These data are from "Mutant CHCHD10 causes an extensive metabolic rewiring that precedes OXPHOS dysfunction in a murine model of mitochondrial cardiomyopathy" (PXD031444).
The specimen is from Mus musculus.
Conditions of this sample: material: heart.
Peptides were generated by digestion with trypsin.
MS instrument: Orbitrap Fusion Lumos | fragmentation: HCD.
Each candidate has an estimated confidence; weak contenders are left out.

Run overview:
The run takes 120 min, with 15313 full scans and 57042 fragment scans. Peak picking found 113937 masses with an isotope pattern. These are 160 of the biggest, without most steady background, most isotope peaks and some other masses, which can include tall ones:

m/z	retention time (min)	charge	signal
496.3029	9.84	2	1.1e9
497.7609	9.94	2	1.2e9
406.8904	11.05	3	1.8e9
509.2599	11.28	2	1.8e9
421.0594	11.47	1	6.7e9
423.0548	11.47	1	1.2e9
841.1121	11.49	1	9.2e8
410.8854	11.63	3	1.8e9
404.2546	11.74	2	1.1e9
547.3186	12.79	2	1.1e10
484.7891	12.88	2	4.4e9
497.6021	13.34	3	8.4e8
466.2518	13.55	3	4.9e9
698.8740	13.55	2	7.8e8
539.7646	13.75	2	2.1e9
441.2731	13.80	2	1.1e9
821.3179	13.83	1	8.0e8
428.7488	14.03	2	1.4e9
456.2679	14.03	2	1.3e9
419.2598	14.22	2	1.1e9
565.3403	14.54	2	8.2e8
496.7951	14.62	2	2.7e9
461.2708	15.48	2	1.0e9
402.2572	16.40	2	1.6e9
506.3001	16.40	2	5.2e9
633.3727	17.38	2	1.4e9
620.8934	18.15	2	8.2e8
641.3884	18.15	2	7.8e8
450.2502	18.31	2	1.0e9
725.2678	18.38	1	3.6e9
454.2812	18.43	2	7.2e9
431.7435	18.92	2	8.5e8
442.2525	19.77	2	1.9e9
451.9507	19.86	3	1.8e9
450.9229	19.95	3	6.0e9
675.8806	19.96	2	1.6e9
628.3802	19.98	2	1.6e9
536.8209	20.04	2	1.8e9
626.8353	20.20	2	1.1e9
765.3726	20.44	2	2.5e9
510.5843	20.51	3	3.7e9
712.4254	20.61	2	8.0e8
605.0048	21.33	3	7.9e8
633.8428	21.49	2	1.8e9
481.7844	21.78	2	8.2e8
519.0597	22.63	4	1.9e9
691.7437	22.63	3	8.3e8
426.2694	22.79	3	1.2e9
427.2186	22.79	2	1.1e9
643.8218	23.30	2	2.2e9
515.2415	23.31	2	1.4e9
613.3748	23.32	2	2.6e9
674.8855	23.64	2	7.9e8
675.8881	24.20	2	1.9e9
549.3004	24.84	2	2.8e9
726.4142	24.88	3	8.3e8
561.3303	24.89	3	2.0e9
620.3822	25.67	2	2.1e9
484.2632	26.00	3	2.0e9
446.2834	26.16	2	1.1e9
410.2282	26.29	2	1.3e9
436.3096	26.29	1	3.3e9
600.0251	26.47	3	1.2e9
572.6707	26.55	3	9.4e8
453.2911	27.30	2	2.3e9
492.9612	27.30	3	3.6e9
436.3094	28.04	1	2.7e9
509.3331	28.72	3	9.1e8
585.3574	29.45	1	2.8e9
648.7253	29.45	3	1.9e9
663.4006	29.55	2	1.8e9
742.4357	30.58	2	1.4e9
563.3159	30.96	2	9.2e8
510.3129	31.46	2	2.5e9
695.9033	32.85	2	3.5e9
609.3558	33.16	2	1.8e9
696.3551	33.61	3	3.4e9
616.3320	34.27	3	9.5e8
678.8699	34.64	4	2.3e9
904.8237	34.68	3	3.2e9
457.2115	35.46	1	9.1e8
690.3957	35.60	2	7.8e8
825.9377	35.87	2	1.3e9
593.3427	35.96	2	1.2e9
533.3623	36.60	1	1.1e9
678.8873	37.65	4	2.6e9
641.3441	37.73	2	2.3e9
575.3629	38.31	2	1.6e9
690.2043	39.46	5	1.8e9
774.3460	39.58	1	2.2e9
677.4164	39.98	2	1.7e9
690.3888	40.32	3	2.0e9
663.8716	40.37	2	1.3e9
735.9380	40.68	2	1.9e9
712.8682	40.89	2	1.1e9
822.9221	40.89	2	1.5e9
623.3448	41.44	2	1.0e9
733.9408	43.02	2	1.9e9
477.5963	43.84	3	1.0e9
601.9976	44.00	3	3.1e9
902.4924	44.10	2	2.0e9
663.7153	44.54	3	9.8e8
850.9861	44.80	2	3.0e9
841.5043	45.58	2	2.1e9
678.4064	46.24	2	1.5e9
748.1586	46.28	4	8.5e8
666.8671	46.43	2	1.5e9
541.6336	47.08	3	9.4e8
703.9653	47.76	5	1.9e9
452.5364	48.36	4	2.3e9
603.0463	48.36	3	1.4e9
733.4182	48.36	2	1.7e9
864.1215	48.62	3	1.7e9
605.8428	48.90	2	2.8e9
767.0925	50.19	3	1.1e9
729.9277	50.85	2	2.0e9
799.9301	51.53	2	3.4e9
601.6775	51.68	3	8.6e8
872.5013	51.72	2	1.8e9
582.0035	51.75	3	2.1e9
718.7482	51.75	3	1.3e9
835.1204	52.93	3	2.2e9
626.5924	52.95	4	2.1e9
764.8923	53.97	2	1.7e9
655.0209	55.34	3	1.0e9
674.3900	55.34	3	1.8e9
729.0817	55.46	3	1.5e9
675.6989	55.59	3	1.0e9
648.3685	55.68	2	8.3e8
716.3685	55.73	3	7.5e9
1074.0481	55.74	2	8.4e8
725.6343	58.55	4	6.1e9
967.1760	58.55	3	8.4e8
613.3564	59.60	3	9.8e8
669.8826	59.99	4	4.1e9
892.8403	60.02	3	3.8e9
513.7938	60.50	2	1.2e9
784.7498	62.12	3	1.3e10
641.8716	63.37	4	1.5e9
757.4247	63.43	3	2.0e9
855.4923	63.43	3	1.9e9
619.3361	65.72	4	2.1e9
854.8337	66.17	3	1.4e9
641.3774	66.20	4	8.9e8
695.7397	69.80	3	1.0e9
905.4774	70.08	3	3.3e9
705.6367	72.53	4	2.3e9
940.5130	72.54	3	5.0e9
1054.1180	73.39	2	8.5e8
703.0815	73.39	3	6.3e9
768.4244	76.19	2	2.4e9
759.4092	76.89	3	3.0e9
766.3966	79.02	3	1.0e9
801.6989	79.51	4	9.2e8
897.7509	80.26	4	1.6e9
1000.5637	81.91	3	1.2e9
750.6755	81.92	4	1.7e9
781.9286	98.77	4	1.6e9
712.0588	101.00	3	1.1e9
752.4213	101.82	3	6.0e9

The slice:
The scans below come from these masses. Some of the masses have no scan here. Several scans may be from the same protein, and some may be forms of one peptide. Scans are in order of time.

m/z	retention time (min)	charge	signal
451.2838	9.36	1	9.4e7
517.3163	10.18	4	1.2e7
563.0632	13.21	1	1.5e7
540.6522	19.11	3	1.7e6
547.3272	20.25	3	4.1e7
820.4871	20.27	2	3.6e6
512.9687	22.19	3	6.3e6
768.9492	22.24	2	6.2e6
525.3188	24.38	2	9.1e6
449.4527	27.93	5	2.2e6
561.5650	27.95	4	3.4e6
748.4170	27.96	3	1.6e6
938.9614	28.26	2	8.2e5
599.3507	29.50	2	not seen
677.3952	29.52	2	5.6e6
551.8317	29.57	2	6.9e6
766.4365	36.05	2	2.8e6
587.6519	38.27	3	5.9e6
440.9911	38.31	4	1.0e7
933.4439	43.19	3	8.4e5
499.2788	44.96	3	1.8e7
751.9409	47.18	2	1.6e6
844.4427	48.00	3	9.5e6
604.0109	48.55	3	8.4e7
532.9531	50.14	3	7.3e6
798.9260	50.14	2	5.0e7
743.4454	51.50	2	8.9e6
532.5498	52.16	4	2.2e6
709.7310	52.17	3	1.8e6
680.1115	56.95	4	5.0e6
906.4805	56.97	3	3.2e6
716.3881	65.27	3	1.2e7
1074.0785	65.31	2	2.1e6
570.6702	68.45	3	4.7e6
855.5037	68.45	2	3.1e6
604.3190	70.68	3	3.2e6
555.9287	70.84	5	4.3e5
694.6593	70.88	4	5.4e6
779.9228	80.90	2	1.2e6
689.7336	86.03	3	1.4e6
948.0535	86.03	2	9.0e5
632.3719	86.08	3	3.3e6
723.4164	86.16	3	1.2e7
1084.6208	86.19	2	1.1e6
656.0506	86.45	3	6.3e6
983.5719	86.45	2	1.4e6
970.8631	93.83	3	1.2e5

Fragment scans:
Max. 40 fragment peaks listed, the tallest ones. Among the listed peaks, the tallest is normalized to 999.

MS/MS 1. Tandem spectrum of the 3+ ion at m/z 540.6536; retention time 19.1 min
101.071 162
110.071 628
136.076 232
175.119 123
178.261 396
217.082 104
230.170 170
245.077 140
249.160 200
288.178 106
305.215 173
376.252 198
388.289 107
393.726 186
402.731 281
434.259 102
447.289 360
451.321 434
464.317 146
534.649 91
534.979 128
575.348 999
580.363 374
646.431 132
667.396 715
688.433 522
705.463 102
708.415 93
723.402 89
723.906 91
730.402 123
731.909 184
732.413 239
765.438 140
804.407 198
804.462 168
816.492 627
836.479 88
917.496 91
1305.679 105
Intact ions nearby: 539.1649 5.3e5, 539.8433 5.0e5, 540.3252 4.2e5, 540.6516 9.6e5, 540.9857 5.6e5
Marked peaks: y1 +K(+304.21) (451.32), y2 +E (580.36), y3 +S (667.40), y4 +H (804.46), y4^2+ (402.73), b1 +(+304.21)-A (376.25), b2 +A (447.29), b3 +Q (575.35), b4 +L (688.43), b5 +Q (816.49), y4-18^2+ (393.73), precursor-18^3+ (534.65), precursor-17^3+ (534.98), internal SE (217.08), immonium Q (101.07), immonium H (110.07), intact tag (305.22)
Putative peptide: (+304.21)-AAQLQHSEK(+304.21) (prob. 99%)
Protein: Coiled-coil domain-containing protein 6 (Ccdc6, D3YZP9)

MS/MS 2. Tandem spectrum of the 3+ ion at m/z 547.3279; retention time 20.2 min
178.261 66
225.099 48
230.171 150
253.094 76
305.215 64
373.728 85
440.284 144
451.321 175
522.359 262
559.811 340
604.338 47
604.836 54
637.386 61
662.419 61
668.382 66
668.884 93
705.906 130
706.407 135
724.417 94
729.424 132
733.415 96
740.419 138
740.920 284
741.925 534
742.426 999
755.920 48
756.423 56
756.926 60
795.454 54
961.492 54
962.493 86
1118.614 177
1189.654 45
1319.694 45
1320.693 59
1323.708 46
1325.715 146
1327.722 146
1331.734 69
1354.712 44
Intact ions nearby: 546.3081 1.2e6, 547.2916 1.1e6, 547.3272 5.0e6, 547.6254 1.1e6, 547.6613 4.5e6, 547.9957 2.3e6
Marked peaks: y1 +K(+304.21) (451.32), y2 +A (522.36), y3 +D (637.39), y4 +S (724.42), y5 +A (795.45), b4^2+ (373.73), b8 (1118.61), b8^2+ (559.81), b9 +A (1189.65), y4-18 (706.41), b4-17 (729.42), intact tag (305.22)
Putative peptide: (+304.21)-VRGEVASDAK(+304.21) (prob. 99%)
Protein: Galectin-1 (Lgals1, P16045)

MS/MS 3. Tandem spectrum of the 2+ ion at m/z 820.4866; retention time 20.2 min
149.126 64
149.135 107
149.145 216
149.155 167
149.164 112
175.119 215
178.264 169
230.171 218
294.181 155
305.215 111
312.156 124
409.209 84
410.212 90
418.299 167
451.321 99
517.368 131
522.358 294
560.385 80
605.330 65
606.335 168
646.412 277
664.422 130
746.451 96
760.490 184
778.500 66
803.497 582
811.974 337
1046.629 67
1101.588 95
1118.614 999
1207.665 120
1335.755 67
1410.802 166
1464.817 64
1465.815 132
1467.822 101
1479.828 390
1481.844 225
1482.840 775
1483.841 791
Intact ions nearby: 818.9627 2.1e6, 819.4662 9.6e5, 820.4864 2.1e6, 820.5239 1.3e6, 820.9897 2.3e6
The same neutral mass as scan 2, at another charge and at about the same time. Recurring here: that scan's b8, y1 and y2.
Marked peaks: y1 +K(+304.21) (451.32), y2 +A (522.36), b2 +(+304.21)-VR (560.39), b4 +GE (746.45), b8 (1118.61), b8-17 (1101.59), precursor-17^2+ (811.97), intact tag (305.22)
Putative peptide: (+304.21)-VRGEVASDAK(+304.21) (prob. 90%)
Protein: Galectin-1 (Lgals1, P16045)

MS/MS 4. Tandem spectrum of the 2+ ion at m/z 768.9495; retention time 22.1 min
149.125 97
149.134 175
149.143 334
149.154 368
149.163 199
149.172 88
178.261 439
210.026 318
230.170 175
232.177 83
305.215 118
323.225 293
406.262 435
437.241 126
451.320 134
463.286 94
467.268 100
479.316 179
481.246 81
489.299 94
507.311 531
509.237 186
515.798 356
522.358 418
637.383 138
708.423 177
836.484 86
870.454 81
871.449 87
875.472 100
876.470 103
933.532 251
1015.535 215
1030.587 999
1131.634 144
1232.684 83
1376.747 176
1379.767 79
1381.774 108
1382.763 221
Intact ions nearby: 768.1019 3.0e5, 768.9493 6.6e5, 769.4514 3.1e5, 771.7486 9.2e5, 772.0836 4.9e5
Marked peaks: y1 +K(+304.21) (451.32), y2 +A (522.36), y3 +D (637.38), y4 +A (708.42), y5 +Q (836.48), y6 +P (933.53), y6^2+ (467.27), y7 +P (1030.59), y7^2+ (515.80), y8 +T (1131.63), b1 +(+304.21)-T (406.26), b2 +T (507.31), b7 (1015.54), b2-18 (489.30), a2 (479.32), internal PPQAD (509.24), intact tag (305.22)
Putative peptide: (+304.21)-TTPPQADAK(+304.21) (prob. 99%)
Protein: Acyl-CoA dehydrogenase family member 11 (Acad11, Q80XL6)

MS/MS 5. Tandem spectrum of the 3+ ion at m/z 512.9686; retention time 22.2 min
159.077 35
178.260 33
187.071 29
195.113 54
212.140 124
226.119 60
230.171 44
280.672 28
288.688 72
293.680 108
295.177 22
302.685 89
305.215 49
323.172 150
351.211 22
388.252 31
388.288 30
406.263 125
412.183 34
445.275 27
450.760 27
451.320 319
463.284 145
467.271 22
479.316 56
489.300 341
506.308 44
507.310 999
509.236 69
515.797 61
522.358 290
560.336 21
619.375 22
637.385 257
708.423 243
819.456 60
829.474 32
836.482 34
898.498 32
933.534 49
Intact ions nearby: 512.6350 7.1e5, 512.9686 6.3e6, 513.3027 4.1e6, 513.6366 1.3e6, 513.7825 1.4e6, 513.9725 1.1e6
The same neutral mass as scan 4, in a different charge state and at about the same time. Shared peaks include that scan's y1, y2, y3, y4, y5, y6, y6^2+ and y7^2+.
Marked peaks: y1 +K(+304.21) (451.32), y2 +A (522.36), y3 +D (637.39), y4 +A (708.42), y5 +Q (836.48), y6 +P (933.53), y6^2+ (467.27), y7^2+ +P (515.80), b1 +(+304.21)-T (406.26), b2 +T (507.31), b5 +PPQ (829.47), y3-18 (619.38), y5-17 (819.46), b2-18 (489.30), a2 (479.32), internal AD-28 (159.08), internal AD (187.07), internal PP (195.11), internal PQ (226.12), internal PPQ (323.17), internal PQAD (412.18), internal PPQAD (509.24), intact tag (305.22)
Putative peptide: (+304.21)-TTPPQADAK(+304.21) (prob. 99%)
Protein: Acyl-CoA dehydrogenase family member 11 (Acad11, Q80XL6)

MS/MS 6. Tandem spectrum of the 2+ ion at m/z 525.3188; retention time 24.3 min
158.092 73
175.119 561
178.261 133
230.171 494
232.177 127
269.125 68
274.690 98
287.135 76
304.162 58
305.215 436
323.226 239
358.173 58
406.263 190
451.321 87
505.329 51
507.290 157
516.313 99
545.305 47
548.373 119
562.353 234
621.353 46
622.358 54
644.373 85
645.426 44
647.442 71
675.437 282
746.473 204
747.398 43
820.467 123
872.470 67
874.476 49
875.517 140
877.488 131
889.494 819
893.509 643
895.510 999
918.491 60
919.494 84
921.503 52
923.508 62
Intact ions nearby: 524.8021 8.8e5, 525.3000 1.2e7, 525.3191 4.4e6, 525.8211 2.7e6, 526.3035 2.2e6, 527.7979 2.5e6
Marked peaks: y1 +R (175.12), y2 +E (304.16), y5 +GLA (545.31), y6 +V (644.37), b1 +(+304.21)-T (406.26), b2 +V (505.33), b3 +G (562.35), b4 +L (675.44), b5 +A (746.47), b6 +E (875.52), y1-17 (158.09), y2-17 (287.14), y3-17 (358.17), a4 (647.44), precursor-18^2+ (516.31), intact tag (305.22)
Putative peptide: (+304.21)-TVGLAER (prob. 99%)
Protein: Acyl-CoA dehydrogenase family member 11 (Acad11, Q80XL6)

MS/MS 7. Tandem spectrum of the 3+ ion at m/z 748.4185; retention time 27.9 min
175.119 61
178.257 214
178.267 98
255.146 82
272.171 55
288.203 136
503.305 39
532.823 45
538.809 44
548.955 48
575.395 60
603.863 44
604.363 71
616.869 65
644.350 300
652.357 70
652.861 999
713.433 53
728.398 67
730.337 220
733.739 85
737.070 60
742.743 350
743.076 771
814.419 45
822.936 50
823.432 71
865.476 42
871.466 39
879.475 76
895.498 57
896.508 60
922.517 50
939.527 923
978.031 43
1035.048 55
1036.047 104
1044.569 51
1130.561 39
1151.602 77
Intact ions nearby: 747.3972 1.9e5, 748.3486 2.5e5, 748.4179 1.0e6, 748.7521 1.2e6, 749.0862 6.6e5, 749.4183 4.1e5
Marked peaks: y1 +R (175.12), y2 +P (272.17), y6 (713.43), y8 +PE (939.53), y10 +PD (1151.60), b6^2+ (503.31), b9^2+ +SPD (652.86), b12^2+ +PEN (822.94), b13^2+ +L (879.48), y2-17 (255.15), b9-17^2+ (644.35), b12-17^2+ (814.42), b15-17^2+ (978.03), precursor-17^3+ (742.74), precursor-17^3+ M+1 (743.08), b12^2+ M+1 (823.43)
Putative peptide: (+304.21)-RRPGPHSPDPENLLTPR (prob. 99%)
Protein: Large ribosomal subunit protein mL64 (Gadd45gip1, Q9CR59)

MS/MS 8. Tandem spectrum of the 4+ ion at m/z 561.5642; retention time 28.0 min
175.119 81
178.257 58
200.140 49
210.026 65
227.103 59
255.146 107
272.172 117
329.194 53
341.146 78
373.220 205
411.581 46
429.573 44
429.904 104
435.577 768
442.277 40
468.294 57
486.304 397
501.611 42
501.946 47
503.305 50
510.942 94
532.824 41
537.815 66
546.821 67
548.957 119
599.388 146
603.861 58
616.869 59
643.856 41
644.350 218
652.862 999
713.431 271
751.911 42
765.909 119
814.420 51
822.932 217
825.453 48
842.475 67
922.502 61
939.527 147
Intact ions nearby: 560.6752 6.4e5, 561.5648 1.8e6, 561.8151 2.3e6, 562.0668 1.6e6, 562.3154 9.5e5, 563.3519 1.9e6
Same neutral mass as scan 7, in a different charge state and at about the same time. Recurring here: that scan's b6^2+, b9^2+, b12^2+, y1, y2, y6 and y8.
Marked peaks: y1 +R (175.12), y2 +P (272.17), y3 +T (373.22), y4 +L (486.30), y5 +L (599.39), y6 +N (713.43), y7 +E (842.48), y8 +P (939.53), b6^2+ (503.31), b7^2+ +S (546.82), b9^2+ +PD (652.86), b9^3+ (435.58), b11^2+ +PE (765.91), b11^3+ (510.94), b12^2+ +N (822.93), b12^3+ (548.96), y2-17 (255.15), y4-18 (468.29), y7-17 (825.45), y8-17 (922.50), b7-18^2+ (537.82), b9-18^2+ (643.86), b9-17^2+ (644.35), b12-17^2+ (814.42), internal PE (227.10), internal PEN (341.15)
Putative peptide: (+304.21)-RRPGPHSPDPENLLTPR (prob. 99%)
Protein: Large ribosomal subunit protein mL64 (Gadd45gip1, Q9CR59)

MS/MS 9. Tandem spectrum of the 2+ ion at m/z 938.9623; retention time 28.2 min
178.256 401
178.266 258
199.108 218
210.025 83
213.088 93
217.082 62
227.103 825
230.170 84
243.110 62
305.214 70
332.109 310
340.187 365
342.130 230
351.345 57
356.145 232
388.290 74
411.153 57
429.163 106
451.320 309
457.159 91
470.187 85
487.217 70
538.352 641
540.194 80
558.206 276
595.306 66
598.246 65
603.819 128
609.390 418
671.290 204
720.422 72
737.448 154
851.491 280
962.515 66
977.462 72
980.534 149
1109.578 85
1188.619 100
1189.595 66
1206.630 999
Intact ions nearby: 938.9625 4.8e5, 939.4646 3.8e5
Marked peaks: y1 +K(+304.21) (451.32), y2 +S (538.35), y3 +A (609.39), y4 +Q (737.45), y5 +N (851.49), y6 +E (980.53), y7 +E (1109.58), y8 +P (1206.63), y8^2+ (603.82), b2 +TD (217.08), b3 +D (332.11), b4 +P (429.16), b5 +E (558.21), b6 +L (671.29), y4-17 (720.42), y6-18 (962.52), y8-18 (1188.62), y8-17 (1189.60), y8-17^2+ (595.31), b4-18 (411.15), b5-18 (540.19), internal PE-28 (199.11), internal DP (213.09), internal PE (227.10), internal NQ (243.11), internal PEL (340.19), internal DPE (342.13), internal PEE (356.15), internal DDPE (457.16), internal PEEN (470.19), internal PEENQ (598.25), intact tag (305.21)
Putative peptide: TDDPELPEENQASK(+304.21) (prob. 99%)
Protein: Complement C5 (C5, P06684)

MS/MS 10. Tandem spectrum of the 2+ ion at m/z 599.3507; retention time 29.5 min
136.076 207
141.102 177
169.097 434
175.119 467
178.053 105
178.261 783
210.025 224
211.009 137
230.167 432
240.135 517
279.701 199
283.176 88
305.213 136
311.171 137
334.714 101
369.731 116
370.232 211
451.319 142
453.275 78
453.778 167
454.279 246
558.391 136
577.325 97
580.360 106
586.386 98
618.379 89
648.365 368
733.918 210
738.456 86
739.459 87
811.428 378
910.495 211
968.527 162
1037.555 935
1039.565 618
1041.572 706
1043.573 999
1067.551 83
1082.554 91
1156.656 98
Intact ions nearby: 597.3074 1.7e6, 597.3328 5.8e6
Marked peaks: y1 +R (175.12), b3 +(+304.21)-GSQ (577.33), b4 +A (648.37), b5 +Y (811.43), b6 +V (910.50), immonium Y (136.08), intact tag (305.21)
Putative peptide: (+304.21)-GSQAYVLR (prob. 99%)
Protein: Acyl-CoA dehydrogenase family member 11 (Acad11, Q80XL6)

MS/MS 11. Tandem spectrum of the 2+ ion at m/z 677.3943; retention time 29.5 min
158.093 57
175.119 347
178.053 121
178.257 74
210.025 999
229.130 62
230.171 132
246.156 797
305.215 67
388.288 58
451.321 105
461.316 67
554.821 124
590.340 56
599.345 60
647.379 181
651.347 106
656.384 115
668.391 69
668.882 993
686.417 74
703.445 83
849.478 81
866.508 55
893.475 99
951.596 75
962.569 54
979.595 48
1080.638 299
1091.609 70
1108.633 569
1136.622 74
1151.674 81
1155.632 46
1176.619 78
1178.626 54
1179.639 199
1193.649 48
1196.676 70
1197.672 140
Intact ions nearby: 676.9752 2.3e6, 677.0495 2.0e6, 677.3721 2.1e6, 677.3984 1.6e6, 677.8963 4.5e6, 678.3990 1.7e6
Marked peaks: y1 +R (175.12), y2 +A (246.16), y5 +YIE (651.35), y7 +IE (893.48), b1 +(+304.21)-R (461.32), b3 +IE (703.45), b4 +Y (866.51), b5 +I (979.60), b6 +E (1108.63), b6^2+ (554.82), b7^2+ +A (590.34), y1-17 (158.09), y2-17 (229.13), b3-17 (686.42), b4-17 (849.48), b5-17 (962.57), b6-17 (1091.61), a5 (951.60), a6 (1080.64), precursor-18^2+ (668.39), precursor-17^2+ (668.88), intact tag (305.22)
Putative peptide: (+304.21)-RIEYIEAR (prob. 99%)
Protein: Protein BRICK1 (Brk1, Q91VR8)

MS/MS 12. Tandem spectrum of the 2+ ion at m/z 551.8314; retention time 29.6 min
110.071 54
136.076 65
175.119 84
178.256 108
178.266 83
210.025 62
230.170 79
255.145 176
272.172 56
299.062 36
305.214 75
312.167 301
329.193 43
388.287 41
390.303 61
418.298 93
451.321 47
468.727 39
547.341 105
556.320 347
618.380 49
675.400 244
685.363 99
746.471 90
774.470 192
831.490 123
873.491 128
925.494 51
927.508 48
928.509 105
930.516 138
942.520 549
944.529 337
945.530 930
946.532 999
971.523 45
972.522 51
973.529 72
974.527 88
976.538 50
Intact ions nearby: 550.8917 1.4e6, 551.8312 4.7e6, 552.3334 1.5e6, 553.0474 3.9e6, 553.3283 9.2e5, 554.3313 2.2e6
Marked peaks: y1 +R (175.12), y2 +P (272.17), y3 +G (329.19), y6 +AGV (556.32), y7 +E (685.36), b1 +(+304.21)-L (418.30), b2 +E (547.34), b3 +A (618.38), b4 +G (675.40), b5 +V (774.47), b6 +G (831.49), y2-17 (255.15), y3-17 (312.17), a1 (390.30), a5 (746.47), intact tag (305.21)
Putative peptide: (+304.21)-LEAGVGPR (prob. 99%)
Protein: Cerebral dopamine neurotrophic factor (Cdnf, Q8CC36)

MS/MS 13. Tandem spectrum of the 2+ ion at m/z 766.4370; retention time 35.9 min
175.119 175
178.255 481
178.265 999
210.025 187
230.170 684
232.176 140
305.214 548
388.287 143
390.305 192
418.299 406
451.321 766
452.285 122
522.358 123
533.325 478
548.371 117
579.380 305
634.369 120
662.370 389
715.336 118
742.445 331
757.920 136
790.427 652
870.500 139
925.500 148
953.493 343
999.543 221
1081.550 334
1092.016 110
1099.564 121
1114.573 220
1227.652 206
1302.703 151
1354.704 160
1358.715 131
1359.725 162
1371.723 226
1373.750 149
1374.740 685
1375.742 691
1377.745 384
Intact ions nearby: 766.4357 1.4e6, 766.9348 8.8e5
Marked peaks: y1 +K(+304.21) (451.32), y2 +Q (579.38), y3 +Y (742.45), y4 +Q (870.50), y5 +E (999.54), y6 +D (1114.57), b1 +(+304.21)-L (418.30), b2 +D (533.33), b3 +E (662.37), b4 +Q (790.43), b5 +Y (953.49), b6 +Q (1081.55), a1 (390.31), a3 (634.37), a5 (925.50), precursor-17^2+ (757.92), intact tag (305.21)
Putative peptide: (+304.21)-LDEQYQK(+304.21) (prob. 99%)
Protein: Prefoldin subunit 3 (Vbp1, P61759)

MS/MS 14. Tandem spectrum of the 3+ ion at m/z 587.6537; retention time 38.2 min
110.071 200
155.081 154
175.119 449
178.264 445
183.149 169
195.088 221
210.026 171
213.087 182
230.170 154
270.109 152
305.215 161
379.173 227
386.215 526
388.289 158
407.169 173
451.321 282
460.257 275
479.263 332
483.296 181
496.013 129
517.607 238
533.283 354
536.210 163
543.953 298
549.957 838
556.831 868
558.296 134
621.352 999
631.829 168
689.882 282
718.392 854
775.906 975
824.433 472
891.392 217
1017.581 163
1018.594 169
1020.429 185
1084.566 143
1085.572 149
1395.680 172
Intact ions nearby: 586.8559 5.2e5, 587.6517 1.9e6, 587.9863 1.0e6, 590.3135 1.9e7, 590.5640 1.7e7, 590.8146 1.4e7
Marked peaks: y1 +R (175.12), y3 +PN (386.22), y4 +F (533.28), y5^2+ +K(+304.21) (483.30), y6^2+ +F (556.83), y7^2+ +E (621.35), y8^2+ +H (689.88), y9^2+ +G (718.39), y9^3+ (479.26), y10^2+ +D (775.91), y10^3+ (517.61), y11^2+ +P (824.43), y11^3+ (549.96), a2 (183.15), internal GH (195.09), internal PD (213.09), internal PDG (270.11), internal PDGH (407.17), internal PDGHE (536.21), immonium H (110.07), intact tag (305.22)
Putative peptide: LPDGHEFK(+304.21)FPNR (prob. 99%)
Protein: Galectin-1 (Lgals1, P16045)

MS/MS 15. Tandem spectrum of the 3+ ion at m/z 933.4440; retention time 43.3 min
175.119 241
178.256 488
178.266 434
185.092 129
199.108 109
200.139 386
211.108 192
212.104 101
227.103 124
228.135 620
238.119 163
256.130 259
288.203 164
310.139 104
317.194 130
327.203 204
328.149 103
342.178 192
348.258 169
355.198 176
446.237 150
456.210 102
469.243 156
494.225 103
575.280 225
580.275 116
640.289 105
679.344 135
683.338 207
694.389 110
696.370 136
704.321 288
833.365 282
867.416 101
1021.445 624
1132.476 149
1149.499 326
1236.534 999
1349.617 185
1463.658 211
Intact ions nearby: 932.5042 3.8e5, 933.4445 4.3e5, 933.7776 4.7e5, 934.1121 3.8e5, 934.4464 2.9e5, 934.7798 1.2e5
Marked peaks: y1 +R (175.12), y3 +AA (317.19), y4 +E (446.24), y5 +E (575.28), y6 +E (704.32), y7 +E (833.37), y9 +ST (1021.45), y10 +Q (1149.50), y11 +S (1236.53), y12 +L (1349.62), y13 +N (1463.66), b2 +NL (228.14), b3 +N (342.18), b7 (696.37), y10-17 (1132.48), b2-17 (211.11), b6-17 (580.28), b7-17 (679.34), a2 (200.14), internal PS (185.09), internal PE-28 (199.11), internal NP (212.10), internal PE (227.10), internal PSA-18 (238.12), internal PSA (256.13), internal PET-18 (310.14), internal PET (328.15), internal PSAV (355.20), internal PETQ (456.21), internal PETQNL (683.34)
Putative peptide: NLNPSAVPSPETQNLSQSTEEEEAAR (prob. 99%)
Protein: CMRF35-like molecule 9 (Cd300lg, Q1ERP8)

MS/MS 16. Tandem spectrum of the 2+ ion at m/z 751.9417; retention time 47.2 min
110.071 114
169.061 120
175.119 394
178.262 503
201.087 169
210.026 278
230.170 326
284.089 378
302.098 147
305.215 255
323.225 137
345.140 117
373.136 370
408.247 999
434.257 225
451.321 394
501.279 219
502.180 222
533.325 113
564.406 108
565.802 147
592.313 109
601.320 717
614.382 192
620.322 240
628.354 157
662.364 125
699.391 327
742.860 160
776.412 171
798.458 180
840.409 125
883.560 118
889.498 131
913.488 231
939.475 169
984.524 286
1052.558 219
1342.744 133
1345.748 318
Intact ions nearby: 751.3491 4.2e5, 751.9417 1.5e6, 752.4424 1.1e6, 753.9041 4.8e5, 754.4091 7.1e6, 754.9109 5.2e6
Marked peaks: y1 +K(+304.21) (451.32), y2 +Y (614.38), b1 +(+304.21)-E (434.26), b2 +V (533.33), b3 +E (662.36), b4 +N (776.41), b5 +L (889.50), b6 +Y (1052.56), intact tag (305.22)
Putative peptide: (+304.21)-EVENLYK(+304.21) (prob. 99%)
Protein: Histone PARylation factor 1 (Hpf1, Q8CFE2)

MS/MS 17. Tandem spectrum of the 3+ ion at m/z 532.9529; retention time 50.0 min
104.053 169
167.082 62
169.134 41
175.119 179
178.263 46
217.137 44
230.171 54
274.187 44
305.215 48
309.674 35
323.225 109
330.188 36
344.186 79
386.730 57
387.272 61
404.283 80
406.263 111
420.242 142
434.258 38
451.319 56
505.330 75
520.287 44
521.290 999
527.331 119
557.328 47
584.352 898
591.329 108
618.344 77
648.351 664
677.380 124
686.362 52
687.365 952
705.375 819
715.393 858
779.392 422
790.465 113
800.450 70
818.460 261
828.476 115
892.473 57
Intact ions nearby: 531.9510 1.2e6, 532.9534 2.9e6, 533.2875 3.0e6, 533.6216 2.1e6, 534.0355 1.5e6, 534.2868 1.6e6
Marked peaks: y1 +R (175.12), y2 +V (274.19), y3 +I (387.27), y5 +GM(+15.99) (591.33), y6 +G (648.35), y7 +M (779.39), y8 +I (892.47), b1 +(+304.21)-T (406.26), b2 +D (521.29), b3 +P (618.34), b4 +S (705.38), b5 +I (818.46), y5-64 (527.33), y6-64 (584.35), y7-64 (715.39), y8-64 (828.48), b4-18 (687.37), b5-18 (800.45), a4 (677.38), a5 (790.47), immonium M (104.05), intact tag (305.22)
Putative peptide: (+304.21)-TDPSIMGGM(+15.99)IVR (prob. 99%)
Protein: ATP synthase peripheral stalk subunit OSCP, mitochondrial (Atp5po, Q9DB20)

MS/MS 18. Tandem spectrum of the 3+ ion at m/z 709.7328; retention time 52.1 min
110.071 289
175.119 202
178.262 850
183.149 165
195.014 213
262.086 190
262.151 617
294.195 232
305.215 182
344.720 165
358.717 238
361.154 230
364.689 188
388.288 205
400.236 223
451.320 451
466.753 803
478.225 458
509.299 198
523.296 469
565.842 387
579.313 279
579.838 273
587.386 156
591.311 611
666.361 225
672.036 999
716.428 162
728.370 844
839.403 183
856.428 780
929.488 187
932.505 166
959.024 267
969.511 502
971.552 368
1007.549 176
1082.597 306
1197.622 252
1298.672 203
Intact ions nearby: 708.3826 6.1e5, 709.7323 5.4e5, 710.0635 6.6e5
Marked peaks: y1 +K(+304.21) (451.32), y5 (969.51), y6 +L (1082.60), b6 (932.51), immonium H (110.07), intact tag (305.22)
Putative peptide: (+304.21)-NVEGLDLLFM(+15.99)SHK(+304.21) (prob. 90%)
Protein: Chromodomain-helicase-DNA-binding protein 7 (Chd7, A2AJK6)

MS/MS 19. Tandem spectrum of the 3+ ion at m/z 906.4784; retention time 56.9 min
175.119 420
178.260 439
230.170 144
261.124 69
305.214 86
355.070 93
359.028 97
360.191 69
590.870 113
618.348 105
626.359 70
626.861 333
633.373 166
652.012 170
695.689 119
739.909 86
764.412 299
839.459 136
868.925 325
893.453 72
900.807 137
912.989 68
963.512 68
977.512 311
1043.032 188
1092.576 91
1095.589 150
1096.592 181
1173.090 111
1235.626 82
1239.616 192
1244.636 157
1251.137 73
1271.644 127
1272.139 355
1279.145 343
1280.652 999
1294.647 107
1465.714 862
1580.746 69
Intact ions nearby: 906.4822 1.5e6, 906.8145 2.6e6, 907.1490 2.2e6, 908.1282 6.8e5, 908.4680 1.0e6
Marked peaks: y1 +R (175.12), y5 (633.37), y6 +M (764.41), y7 +E (893.45), y10 +AQF (1239.62), y12 +PE (1465.71), y13 +D (1580.75), y14^2+ +R (868.93), b5^2+ (626.86), b7^2+ +PE (739.91), b9^2+ +AQ (839.46), b10^2+ +F (912.99), b11^2+ +E (977.51), b12^2+ +M (1043.03), b14^2+ +PY (1173.09), b5-17^2+ (618.35), precursor-17^3+ (900.81), internal PY (261.12), internal PYV (360.19), intact tag (305.21)
Putative peptide: (+304.21)-EK(+304.21)DRDPEAQFEMPYVVR (prob. 99%)
Protein: Protein arginine N-methyltransferase 5 (Prmt5, Q8CIG8)

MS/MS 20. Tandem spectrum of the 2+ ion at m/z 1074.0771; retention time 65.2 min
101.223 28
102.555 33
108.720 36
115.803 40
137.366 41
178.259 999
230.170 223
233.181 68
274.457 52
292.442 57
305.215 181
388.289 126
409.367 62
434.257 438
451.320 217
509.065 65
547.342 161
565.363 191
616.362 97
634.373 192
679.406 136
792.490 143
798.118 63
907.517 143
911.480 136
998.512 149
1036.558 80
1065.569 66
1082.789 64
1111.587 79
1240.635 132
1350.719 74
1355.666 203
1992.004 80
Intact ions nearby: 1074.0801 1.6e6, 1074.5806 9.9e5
Marked peaks: y1 +K(+304.21) (451.32), y2 +N (565.36), y3 +N (679.41), y4 +L (792.49), y5 +D (907.52), y6 +E (1036.56), y9 +NSL (1350.72), b1 +(+304.21)-E (434.26), b2 +L (547.34), b3 +S (634.37), b5 +YN (911.48), b6 +S (998.51), b7 +L (1111.59), b8 +E (1240.64), b9 +D (1355.67), b3-18 (616.36), precursor-17^2+ (1065.57), intact tag (305.22)
Putative peptide: (+304.21)-ELSYNSLEDLNNK(+304.21) (prob. 99%)
Protein: Complement C5 (C5, P06684)

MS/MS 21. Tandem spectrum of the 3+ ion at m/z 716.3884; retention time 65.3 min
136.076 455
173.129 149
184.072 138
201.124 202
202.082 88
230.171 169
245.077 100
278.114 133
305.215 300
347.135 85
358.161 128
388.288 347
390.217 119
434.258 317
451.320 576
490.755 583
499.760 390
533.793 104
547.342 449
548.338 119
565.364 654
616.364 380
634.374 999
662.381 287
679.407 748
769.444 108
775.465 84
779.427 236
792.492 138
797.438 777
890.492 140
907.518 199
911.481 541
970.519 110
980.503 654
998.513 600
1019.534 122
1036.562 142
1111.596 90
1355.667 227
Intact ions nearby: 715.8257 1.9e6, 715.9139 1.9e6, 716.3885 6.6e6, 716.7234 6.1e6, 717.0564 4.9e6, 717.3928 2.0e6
Same neutral mass as scan 20, in a different charge state and at about the same time. Recurring here: that scan's b7, b9, y1, y2, y3, y4, y5 and y6.
Marked peaks: y1 +K(+304.21) (451.32), y2 +N (565.36), y3 +N (679.41), y4 +L (792.49), y5 +D (907.52), y6 +E (1036.56), b1 +(+304.21)-E (434.26), b2 +L (547.34), b3 +S (634.37), b4 +Y (797.44), b5 +N (911.48), b6 +S (998.51), b7 +L (1111.60), b9 +ED (1355.67), y2-17 (548.34), y3-17 (662.38), y4-17 (775.47), y5-17 (890.49), y6-17 (1019.53), b3-18 (616.36), b4-18 (779.43), b6-18 (980.50), a4 (769.44), a6 (970.52), internal LS-28 (173.13), internal NS-18 (184.07), internal LS (201.12), internal NS (202.08), internal ED (245.08), internal YN (278.11), internal LED (358.16), immonium Y (136.08), intact tag (305.22)
Putative peptide: (+304.21)-ELSYNSLEDLNNK(+304.21) (prob. 99%)
Protein: Complement C5 (C5, P06684)

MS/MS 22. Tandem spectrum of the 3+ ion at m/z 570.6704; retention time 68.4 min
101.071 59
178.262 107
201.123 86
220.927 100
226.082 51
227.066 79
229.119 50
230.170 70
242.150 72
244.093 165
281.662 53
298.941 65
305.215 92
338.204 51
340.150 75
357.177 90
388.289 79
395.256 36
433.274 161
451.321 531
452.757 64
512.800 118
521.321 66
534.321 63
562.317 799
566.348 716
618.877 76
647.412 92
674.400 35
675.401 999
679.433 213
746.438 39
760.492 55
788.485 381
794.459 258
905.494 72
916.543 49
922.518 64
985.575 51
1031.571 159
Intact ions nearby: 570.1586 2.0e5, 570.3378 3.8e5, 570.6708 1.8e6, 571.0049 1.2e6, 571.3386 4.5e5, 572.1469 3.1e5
Marked peaks: y1 +K(+304.21) (451.32), y2 +D (566.35), y3 +L (679.43), y4 +D (794.46), y5 +Q (922.52), b1 +(+304.21)-Q (433.27), b2 +E (562.32), b3 +L (675.40), b4 +L (788.49), b5 +Q (916.54), b6 +D (1031.57), y5-17 (905.49), y5-18^2+ (452.76), a2 (534.32), a3 (647.41), a4 (760.49), internal DL-28 (201.12), internal DL (229.12), internal LQ (242.15), internal QD (244.09), internal LQD (357.18), immonium Q (101.07), intact tag (305.22)
Putative peptide: (+304.21)-QELLQDLDK(+304.21) (prob. 99%)
Protein: Large ribosomal subunit protein mL64 (Gadd45gip1, Q9CR59)

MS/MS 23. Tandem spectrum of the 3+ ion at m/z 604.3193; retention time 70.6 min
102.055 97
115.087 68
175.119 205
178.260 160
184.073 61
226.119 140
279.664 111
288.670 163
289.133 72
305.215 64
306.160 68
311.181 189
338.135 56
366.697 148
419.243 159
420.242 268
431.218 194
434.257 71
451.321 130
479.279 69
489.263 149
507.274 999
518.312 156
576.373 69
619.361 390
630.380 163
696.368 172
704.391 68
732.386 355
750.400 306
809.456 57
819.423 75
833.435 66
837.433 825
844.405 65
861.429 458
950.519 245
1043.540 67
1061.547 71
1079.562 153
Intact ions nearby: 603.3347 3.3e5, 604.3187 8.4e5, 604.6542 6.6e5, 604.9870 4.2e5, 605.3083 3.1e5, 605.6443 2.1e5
Marked peaks: y1 +R (175.12), y2 +M (306.16), y3 +I (419.24), y4 +V (518.31), y5 +T (619.36), y6 +M (750.40), y7 +S (837.43), y8 +L (950.52), y9 +E (1079.56), b1 +(+304.21)-D (420.24), b2 +S (507.27), b4 +PQ (732.39), b5 +E (861.43), b7 +LS (1061.55), y2-17 (289.13), y6-18^2+ (366.70), y7-18 (819.42), b2-18 (489.26), b5-17 (844.41), b7-18 (1043.54), a2 (479.28), a4 (704.39), a5 (833.44), internal PQ (226.12), immonium E (102.06), intact tag (305.22)
Putative peptide: (+304.21)-DSPQELSMTVIMR (prob. 99%)
Protein: CMRF35-like molecule 9 (Cd300lg, Q1ERP8)

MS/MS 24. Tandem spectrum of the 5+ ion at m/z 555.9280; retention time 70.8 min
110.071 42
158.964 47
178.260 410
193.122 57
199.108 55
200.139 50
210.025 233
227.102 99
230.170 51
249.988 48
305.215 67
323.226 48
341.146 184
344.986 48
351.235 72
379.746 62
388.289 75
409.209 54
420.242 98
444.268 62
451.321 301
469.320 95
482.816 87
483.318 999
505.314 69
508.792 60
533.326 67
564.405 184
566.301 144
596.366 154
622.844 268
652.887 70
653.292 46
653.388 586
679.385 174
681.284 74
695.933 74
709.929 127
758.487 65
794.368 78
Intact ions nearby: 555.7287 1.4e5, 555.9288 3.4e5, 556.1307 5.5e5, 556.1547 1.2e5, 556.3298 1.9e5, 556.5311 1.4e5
Marked peaks: y1 +K(+304.21) (451.32), y2 +I (564.41), y3^2+ +H (351.24), y4 +G (758.49), y4^2+ (379.75), y5^2+ +E (444.27), y6^2+ +E (508.79), y7^2+ +D (566.30), y8^2+ +L (622.84), y9^2+ +L (679.39), b1 +(+304.21)-D (420.24), b2 +L (533.33), b3^2+ +K(+304.21) (483.32), b5^2+ +PE (596.37), b6^2+ +N (653.39), b7^2+ +I (709.93), internal PE-28 (199.11), internal PE (227.10), internal PEN (341.15), immonium H (110.07), intact tag (305.22)
Putative peptide: (+304.21)-DLK(+304.21)PENILLDEEGHIK(+304.21) (prob. 99%)
Protein: Ribosomal protein S6 kinase alpha-2 (Rps6ka2, Q9WUT3) (or a close relative)

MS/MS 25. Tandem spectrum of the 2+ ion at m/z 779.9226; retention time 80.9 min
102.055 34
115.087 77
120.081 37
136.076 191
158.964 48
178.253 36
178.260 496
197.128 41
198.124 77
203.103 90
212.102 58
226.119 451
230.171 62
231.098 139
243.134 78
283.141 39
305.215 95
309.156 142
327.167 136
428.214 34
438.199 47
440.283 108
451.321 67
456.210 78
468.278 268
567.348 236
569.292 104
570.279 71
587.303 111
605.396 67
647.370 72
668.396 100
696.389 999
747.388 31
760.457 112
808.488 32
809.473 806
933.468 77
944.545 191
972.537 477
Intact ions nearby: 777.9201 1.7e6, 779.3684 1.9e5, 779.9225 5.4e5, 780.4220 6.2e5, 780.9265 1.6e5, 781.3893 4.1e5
Marked peaks: y5 (587.30), b1 +(+304.21)-Y (468.28), b2 +V (567.35), b3 +E (696.39), b4 +I (809.47), b5 +Y (972.54), y2-18 (243.13), y5-18 (569.29), y5-17 (570.28), a1 (440.28), a3 (668.40), a5 (944.55), internal PQ-28 (198.12), internal TE-28 (203.10), internal PQ (226.12), internal TE (231.10), internal PQT-18 (309.16), internal PQT (327.17), internal PQTE (456.21), immonium E (102.06), immonium Y (136.08), intact tag (305.22)
Putative peptide: (+304.21)-YVEIYPQTEL (prob. 99%)
Protein: Cerebral dopamine neurotrophic factor (Cdnf, Q8CC36)

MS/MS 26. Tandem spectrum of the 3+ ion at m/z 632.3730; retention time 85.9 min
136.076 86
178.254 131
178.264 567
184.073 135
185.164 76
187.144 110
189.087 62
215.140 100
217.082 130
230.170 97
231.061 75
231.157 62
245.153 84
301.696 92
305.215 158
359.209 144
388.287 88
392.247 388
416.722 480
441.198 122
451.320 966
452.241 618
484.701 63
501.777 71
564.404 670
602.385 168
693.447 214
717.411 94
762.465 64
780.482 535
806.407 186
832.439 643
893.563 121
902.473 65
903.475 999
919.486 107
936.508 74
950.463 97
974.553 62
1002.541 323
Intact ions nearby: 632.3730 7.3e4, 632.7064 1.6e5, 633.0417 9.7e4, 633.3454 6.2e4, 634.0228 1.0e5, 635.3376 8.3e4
Marked peaks: y1 +K(+304.21) (451.32), y2 +L (564.40), y3 +E (693.45), y4 +S (780.48), y5 +L (893.56), b1 +(+304.21)-S (392.25), b3 +PL (602.39), b4 +D (717.41), b5 +D (832.44), b6 +A (903.48), b7 +V (1002.54), y4-18 (762.47), a7 (974.55), internal SE-28 (189.09), internal SE (217.08), internal DD (231.06), internal PLDD (441.20), intact tag (305.22)
Putative peptide: (+304.21)-SPLDDAVLSELK(+304.21) (prob. 99%)
Protein: ATP synthase peripheral stalk subunit OSCP, mitochondrial (Atp5po, Q9DB20)

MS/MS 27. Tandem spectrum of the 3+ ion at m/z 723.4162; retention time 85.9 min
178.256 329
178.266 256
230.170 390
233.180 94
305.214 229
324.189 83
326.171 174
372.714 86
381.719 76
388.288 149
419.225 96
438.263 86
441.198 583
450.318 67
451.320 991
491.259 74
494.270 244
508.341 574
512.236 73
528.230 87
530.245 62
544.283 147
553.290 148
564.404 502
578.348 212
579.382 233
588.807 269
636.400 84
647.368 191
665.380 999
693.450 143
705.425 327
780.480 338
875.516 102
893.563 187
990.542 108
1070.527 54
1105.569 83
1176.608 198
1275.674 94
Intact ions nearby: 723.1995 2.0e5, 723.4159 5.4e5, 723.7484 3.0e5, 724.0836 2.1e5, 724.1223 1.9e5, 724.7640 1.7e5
Relative to scan 26, the neutral mass is about 273.13 Da heavier. Shared peaks include scan 26's y1, y2, y3, y4 and y5. Moved by the same mass: that scan's b1 to 665.38 (b4 here), b3 to 875.52 (b6 here), b4 to 990.54 (b7 here), b5 to 1105.57 (b8 here), b6 to 1176.61 (b9 here).
Marked peaks: y1 +K(+304.21) (451.32), y2 +L (564.40), y3 +E (693.45), y4 +S (780.48), y5 +L (893.56), y9^2+ (647.37), b3 +(+304.21)-TTA (578.35), b4 +S (665.38), b6 +PL (875.52), b7 +D (990.54), b8 +D (1105.57), b9 +A (1176.61), b10 +V (1275.67), internal PLD (326.17), internal PLDD (441.20), internal PLDDA (512.24), intact tag (305.21)
Putative peptide: (+304.21)-TTASPLDDAVLSELK(+304.21) (prob. 99%)
Protein: ATP synthase peripheral stalk subunit OSCP, mitochondrial (Atp5po, Q9DB20)

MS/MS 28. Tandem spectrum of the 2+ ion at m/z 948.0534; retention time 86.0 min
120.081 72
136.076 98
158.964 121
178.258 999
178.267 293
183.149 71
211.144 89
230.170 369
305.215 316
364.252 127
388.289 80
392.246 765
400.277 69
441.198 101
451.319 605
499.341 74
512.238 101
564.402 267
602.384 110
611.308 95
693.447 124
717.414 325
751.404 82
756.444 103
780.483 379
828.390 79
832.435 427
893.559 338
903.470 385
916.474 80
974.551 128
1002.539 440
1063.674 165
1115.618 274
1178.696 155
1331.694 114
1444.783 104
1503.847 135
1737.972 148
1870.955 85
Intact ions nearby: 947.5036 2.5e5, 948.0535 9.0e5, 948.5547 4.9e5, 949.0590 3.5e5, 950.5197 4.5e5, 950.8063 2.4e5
Same neutral mass as scan 26, at another charge and at about the same time. Recurring here: scan 26's b5, b6, b7, y1, y2, y3, y4 and y5.
Marked peaks: y1 +K(+304.21) (451.32), y2 +L (564.40), y3 +E (693.45), y4 +S (780.48), y5 +L (893.56), y7 +AV (1063.67), y8 +D (1178.70), y11 +PLD (1503.85), b1 +(+304.21)-S (392.25), b3 +PL (602.38), b4 +D (717.41), b5 +D (832.44), b6 +A (903.47), b7 +V (1002.54), b8 +L (1115.62), b10 +SE (1331.69), b11 +L (1444.78), a1 (364.25), a7 (974.55), internal PL-28 (183.15), internal PL (211.14), internal PLDD (441.20), intact tag (305.22)
Putative peptide: (+304.21)-SPLDDAVLSELK(+304.21) (prob. 99%)
Protein: ATP synthase peripheral stalk subunit OSCP, mitochondrial (Atp5po, Q9DB20)

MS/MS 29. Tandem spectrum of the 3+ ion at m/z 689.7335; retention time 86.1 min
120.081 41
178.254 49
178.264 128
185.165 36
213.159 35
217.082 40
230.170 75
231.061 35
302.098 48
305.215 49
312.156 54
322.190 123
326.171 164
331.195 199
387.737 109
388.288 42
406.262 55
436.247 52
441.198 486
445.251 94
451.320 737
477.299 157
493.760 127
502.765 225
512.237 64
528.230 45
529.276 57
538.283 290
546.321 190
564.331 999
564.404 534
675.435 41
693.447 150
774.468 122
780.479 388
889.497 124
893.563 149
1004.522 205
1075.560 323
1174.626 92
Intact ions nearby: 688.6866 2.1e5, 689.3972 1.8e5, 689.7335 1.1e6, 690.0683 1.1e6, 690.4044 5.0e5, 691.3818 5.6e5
Compared with scan 27, the neutral mass is about 101.05 Da lighter. The peaks in common include that scan's y1, y2, y3, y4 and y5. Moved by the same mass: that scan's b3 to 477.30 (b2 here), b4 to 564.33 (b3 here), b6 to 774.47 (b5 here), b7 to 889.50 (b6 here), b8 to 1004.52 (b7 here).
Marked peaks: y1 +K(+304.21) (451.32), y2 +L (564.40), y3 +E (693.45), y4 +S (780.48), y5 +L (893.56), b1 +(+304.21)-T (406.26), b2 +A (477.30), b3 +S (564.33), b5 +PL (774.47), b6 +D (889.50), b7 +D (1004.52), b8 +A (1075.56), b9 +V (1174.63), y3-18 (675.44), b3-18 (546.32), internal VL-28 (185.17), internal VL (213.16), internal SE (217.08), internal DD (231.06), internal DDA (302.10), internal PLD (326.17), internal PLDD (441.20), internal PLDDA (512.24), intact tag (305.22)
Putative peptide: (+304.21)-TASPLDDAVLSELK(+304.21) (prob. 99%)
Protein: ATP synthase peripheral stalk subunit OSCP, mitochondrial (Atp5po, Q9DB20)

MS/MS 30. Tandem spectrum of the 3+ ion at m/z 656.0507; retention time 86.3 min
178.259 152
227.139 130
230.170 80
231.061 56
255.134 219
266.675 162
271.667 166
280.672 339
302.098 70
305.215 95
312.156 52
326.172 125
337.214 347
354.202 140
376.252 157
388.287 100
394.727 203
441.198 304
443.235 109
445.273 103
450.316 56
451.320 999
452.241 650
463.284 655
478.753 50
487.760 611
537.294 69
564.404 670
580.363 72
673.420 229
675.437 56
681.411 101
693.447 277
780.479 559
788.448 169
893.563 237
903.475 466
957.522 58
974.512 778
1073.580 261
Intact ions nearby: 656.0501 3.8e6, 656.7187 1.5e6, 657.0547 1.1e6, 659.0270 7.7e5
Relative to scan 26, the neutral mass is about 71.03 Da heavier. Recurring here: scan 26's y1, y2, y3, y4 and y5. Moved by the same mass: that scan's b1 to 463.28 (b2 here), b3 to 673.42 (b4 here), b4 to 788.45 (b5 here), b5 to 903.48 (b6 here), b6 to 974.51 (b7 here).
Marked peaks: y1 +K(+304.21) (451.32), y2 +L (564.40), y3 +E (693.45), y4 +S (780.48), y5 +L (893.56), b1 +(+304.21)-A (376.25), b2 +S (463.28), b4 +PL (673.42), b5 +D (788.45), b6 +D (903.48), b7 +A (974.51), b8 +V (1073.58), y3-18 (675.44), b2-18 (445.27), internal DD (231.06), internal DDA (302.10), internal PLD (326.17), internal PLDD (441.20), intact tag (305.22)
Putative peptide: (+304.21)-ASPLDDAVLSELK(+304.21) (prob. 99%)
Protein: ATP synthase peripheral stalk subunit OSCP, mitochondrial (Atp5po, Q9DB20)

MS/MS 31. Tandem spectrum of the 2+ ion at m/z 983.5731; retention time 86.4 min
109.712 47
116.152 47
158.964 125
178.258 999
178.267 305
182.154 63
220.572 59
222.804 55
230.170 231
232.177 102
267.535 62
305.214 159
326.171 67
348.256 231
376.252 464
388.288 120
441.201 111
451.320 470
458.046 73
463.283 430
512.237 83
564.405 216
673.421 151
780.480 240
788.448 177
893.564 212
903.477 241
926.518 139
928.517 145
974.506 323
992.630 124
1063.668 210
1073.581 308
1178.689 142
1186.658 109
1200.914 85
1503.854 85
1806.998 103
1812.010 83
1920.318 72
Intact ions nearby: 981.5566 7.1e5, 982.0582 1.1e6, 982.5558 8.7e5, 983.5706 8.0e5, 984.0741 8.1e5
The same neutral mass as scan 30, in a different charge state and at about the same time. Recurring here: scan 30's b5, b6, b7, b8, y1, y2, y4 and y5.
Marked peaks: y1 +K(+304.21) (451.32), y2 +L (564.41), y4 +SE (780.48), y5 +L (893.56), y6 +V (992.63), y7 +A (1063.67), y8 +D (1178.69), y11 +PLD (1503.85), b1 +(+304.21)-A (376.25), b2 +S (463.28), b4 +PL (673.42), b5 +D (788.45), b6 +D (903.48), b7 +A (974.51), b8 +V (1073.58), b9 +L (1186.66), a1 (348.26), internal PLD (326.17), internal PLDD (441.20), internal PLDDA (512.24), intact tag (305.21)
Putative peptide: (+304.21)-ASPLDDAVLSELK(+304.21) (prob. 99%)
Protein: ATP synthase peripheral stalk subunit OSCP, mitochondrial (Atp5po, Q9DB20)

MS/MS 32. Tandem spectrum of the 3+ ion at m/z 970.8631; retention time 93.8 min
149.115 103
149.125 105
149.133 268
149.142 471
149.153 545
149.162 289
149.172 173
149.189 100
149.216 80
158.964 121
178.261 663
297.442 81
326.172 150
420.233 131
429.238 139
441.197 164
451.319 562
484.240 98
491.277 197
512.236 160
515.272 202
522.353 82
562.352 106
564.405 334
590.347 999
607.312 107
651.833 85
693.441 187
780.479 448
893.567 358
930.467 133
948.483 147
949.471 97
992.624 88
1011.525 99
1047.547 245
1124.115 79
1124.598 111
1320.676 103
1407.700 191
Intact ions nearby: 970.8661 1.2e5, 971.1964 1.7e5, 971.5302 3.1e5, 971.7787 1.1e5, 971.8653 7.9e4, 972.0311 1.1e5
Against scan 27, this peptide measures about 742.34 Da heavier. The peaks in common include that scan's y1, y2, y3, y4 and y5. Shifted by that mass: scan 27's b3 to 1320.68 (b10 here), b4 to 1407.70 (b11 here).
Marked peaks: y1 +K(+304.21) (451.32), y2 +L (564.41), y3 +E (693.44), y4 +S (780.48), y5 +L (893.57), y6 +V (992.62), b2 +(+304.21)-GE (491.28), b3 +V (590.35), b6 +PC(+57.02)T (948.48), b7 +V (1047.55), b10 +TTA (1320.68), b11 +S (1407.70), b6-18 (930.47), a3 (562.35), internal EVP (326.17), internal PLDD (441.20), internal PLDDA (512.24)
Putative peptide: (+304.21)-GEVPC(+57.02)TVTTASPLDDAVLSELK(+304.21) (prob. 99%)
Protein: ATP synthase peripheral stalk subunit OSCP, mitochondrial (Atp5po, Q9DB20)

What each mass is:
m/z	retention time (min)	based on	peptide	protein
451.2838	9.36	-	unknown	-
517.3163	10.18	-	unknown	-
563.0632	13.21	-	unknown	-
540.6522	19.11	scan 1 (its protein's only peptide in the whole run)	(+304.21)-AAQLQHSEK(+304.21)	Ccdc6 (rests on one peptide)
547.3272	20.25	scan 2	(+304.21)-VRGEVASDAK(+304.21)	Lgals1
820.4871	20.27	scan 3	(+304.21)-VRGEVASDAK(+304.21)	Lgals1
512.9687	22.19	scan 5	(+304.21)-TTPPQADAK(+304.21)	Acad11
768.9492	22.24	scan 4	(+304.21)-TTPPQADAK(+304.21)	Acad11
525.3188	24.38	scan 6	(+304.21)-TVGLAER	Acad11
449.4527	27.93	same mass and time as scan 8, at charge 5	(+304.21)-RRPGPHSPDPENLLTPR	Gadd45gip1
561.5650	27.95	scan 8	(+304.21)-RRPGPHSPDPENLLTPR	Gadd45gip1
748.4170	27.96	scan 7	(+304.21)-RRPGPHSPDPENLLTPR	Gadd45gip1
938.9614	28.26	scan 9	TDDPELPEENQASK(+304.21)	C5
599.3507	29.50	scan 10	(+304.21)-GSQAYVLR	Acad11
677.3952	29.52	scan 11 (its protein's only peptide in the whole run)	(+304.21)-RIEYIEAR	Brk1 (rests on one peptide)
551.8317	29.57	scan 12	(+304.21)-LEAGVGPR	Cdnf
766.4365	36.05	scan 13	(+304.21)-LDEQYQK(+304.21)	Vbp1
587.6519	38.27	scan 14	LPDGHEFK(+304.21)FPNR	Lgals1
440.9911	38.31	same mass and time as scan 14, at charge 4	LPDGHEFK(+304.21)FPNR	Lgals1
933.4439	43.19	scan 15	NLNPSAVPSPETQNLSQSTEEEEAAR	Cd300lg
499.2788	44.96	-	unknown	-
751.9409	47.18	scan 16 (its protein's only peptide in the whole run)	(+304.21)-EVENLYK(+304.21)	Hpf1 (rests on one peptide)
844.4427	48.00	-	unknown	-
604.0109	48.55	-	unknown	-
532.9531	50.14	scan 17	(+304.21)-TDPSIMGGM(+15.99)IVR	Atp5po
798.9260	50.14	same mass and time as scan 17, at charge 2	(+304.21)-TDPSIMGGM(+15.99)IVR	Atp5po
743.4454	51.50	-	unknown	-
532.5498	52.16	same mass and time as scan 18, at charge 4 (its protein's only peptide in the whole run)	(+304.21)-NVEGLDLLFM(+15.99)SHK(+304.21)	Chd7 (rests on one peptide)
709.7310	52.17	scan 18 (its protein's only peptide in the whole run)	(+304.21)-NVEGLDLLFM(+15.99)SHK(+304.21)	Chd7 (rests on one peptide)
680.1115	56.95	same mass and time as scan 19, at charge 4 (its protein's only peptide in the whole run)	(+304.21)-EK(+304.21)DRDPEAQFEMPYVVR	Prmt5 (rests on one peptide)
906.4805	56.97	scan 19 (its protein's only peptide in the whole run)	(+304.21)-EK(+304.21)DRDPEAQFEMPYVVR	Prmt5 (rests on one peptide)
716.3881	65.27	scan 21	(+304.21)-ELSYNSLEDLNNK(+304.21)	C5
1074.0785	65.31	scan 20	(+304.21)-ELSYNSLEDLNNK(+304.21)	C5
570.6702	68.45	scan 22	(+304.21)-QELLQDLDK(+304.21)	Gadd45gip1
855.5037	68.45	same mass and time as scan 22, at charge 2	(+304.21)-QELLQDLDK(+304.21)	Gadd45gip1
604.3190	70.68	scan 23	(+304.21)-DSPQELSMTVIMR	Cd300lg
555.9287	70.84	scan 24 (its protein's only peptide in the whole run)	(+304.21)-DLK(+304.21)PENILLDEEGHIK(+304.21)	Rps6ka2 (or a close relative) (rests on one peptide)
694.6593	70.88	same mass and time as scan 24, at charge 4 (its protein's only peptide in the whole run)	(+304.21)-DLK(+304.21)PENILLDEEGHIK(+304.21)	Rps6ka2 (or a close relative) (rests on one peptide)
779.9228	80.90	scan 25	(+304.21)-YVEIYPQTEL	Cdnf
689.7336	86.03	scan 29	(+304.21)-TASPLDDAVLSELK(+304.21)	Atp5po
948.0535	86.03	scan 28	(+304.21)-SPLDDAVLSELK(+304.21)	Atp5po
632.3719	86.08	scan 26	(+304.21)-SPLDDAVLSELK(+304.21)	Atp5po
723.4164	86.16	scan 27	(+304.21)-TTASPLDDAVLSELK(+304.21)	Atp5po
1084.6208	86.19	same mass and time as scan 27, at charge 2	(+304.21)-TTASPLDDAVLSELK(+304.21)	Atp5po
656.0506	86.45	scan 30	(+304.21)-ASPLDDAVLSELK(+304.21)	Atp5po
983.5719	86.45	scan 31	(+304.21)-ASPLDDAVLSELK(+304.21)	Atp5po
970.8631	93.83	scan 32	(+304.21)-GEVPC(+57.02)TVTTASPLDDAVLSELK(+304.21)	Atp5po

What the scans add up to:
- Scans 2, 3 and 14: 2 peptides of Galectin-1 (Lgals1, P16045). These scans cover residues 20-29 and 101-112 of its 135 residues.
- Scans 4, 5, 6 and 10: 3 peptides of Acyl-CoA dehydrogenase family member 11 (Acad11, Q80XL6). These scans cover residues 61-68, 360-368 and 638-644 of its 779 residues.
- Scans 7, 8 and 22: 2 peptides of Large ribosomal subunit protein mL64 (Gadd45gip1, Q9CR59). These scans cover residues 33-49 and 176-184 of its 222 residues.
- Scans 9, 20 and 21: 2 peptides of Complement C5 (C5, P06684). These scans cover residues 309-321 and 437-450 of its 1680 residues.
- Scans 12 and 25: 2 peptides of Cerebral dopamine neurotrophic factor (Cdnf, Q8CC36). These scans cover residues 27-34 and 178-187 of its 187 residues.
- Scans 15 and 23: 2 peptides of CMRF35-like molecule 9 (Cd300lg, Q1ERP8). These scans cover residues 82-94 and 276-301 of its 331 residues.
- Scans 17, 26, 27, 28, 29, 30, 31 and 32: 6 peptides of ATP synthase peripheral stalk subunit OSCP, mitochondrial (Atp5po, Q9DB20). These scans cover residues 137-158 and 177-188 of its 213 residues.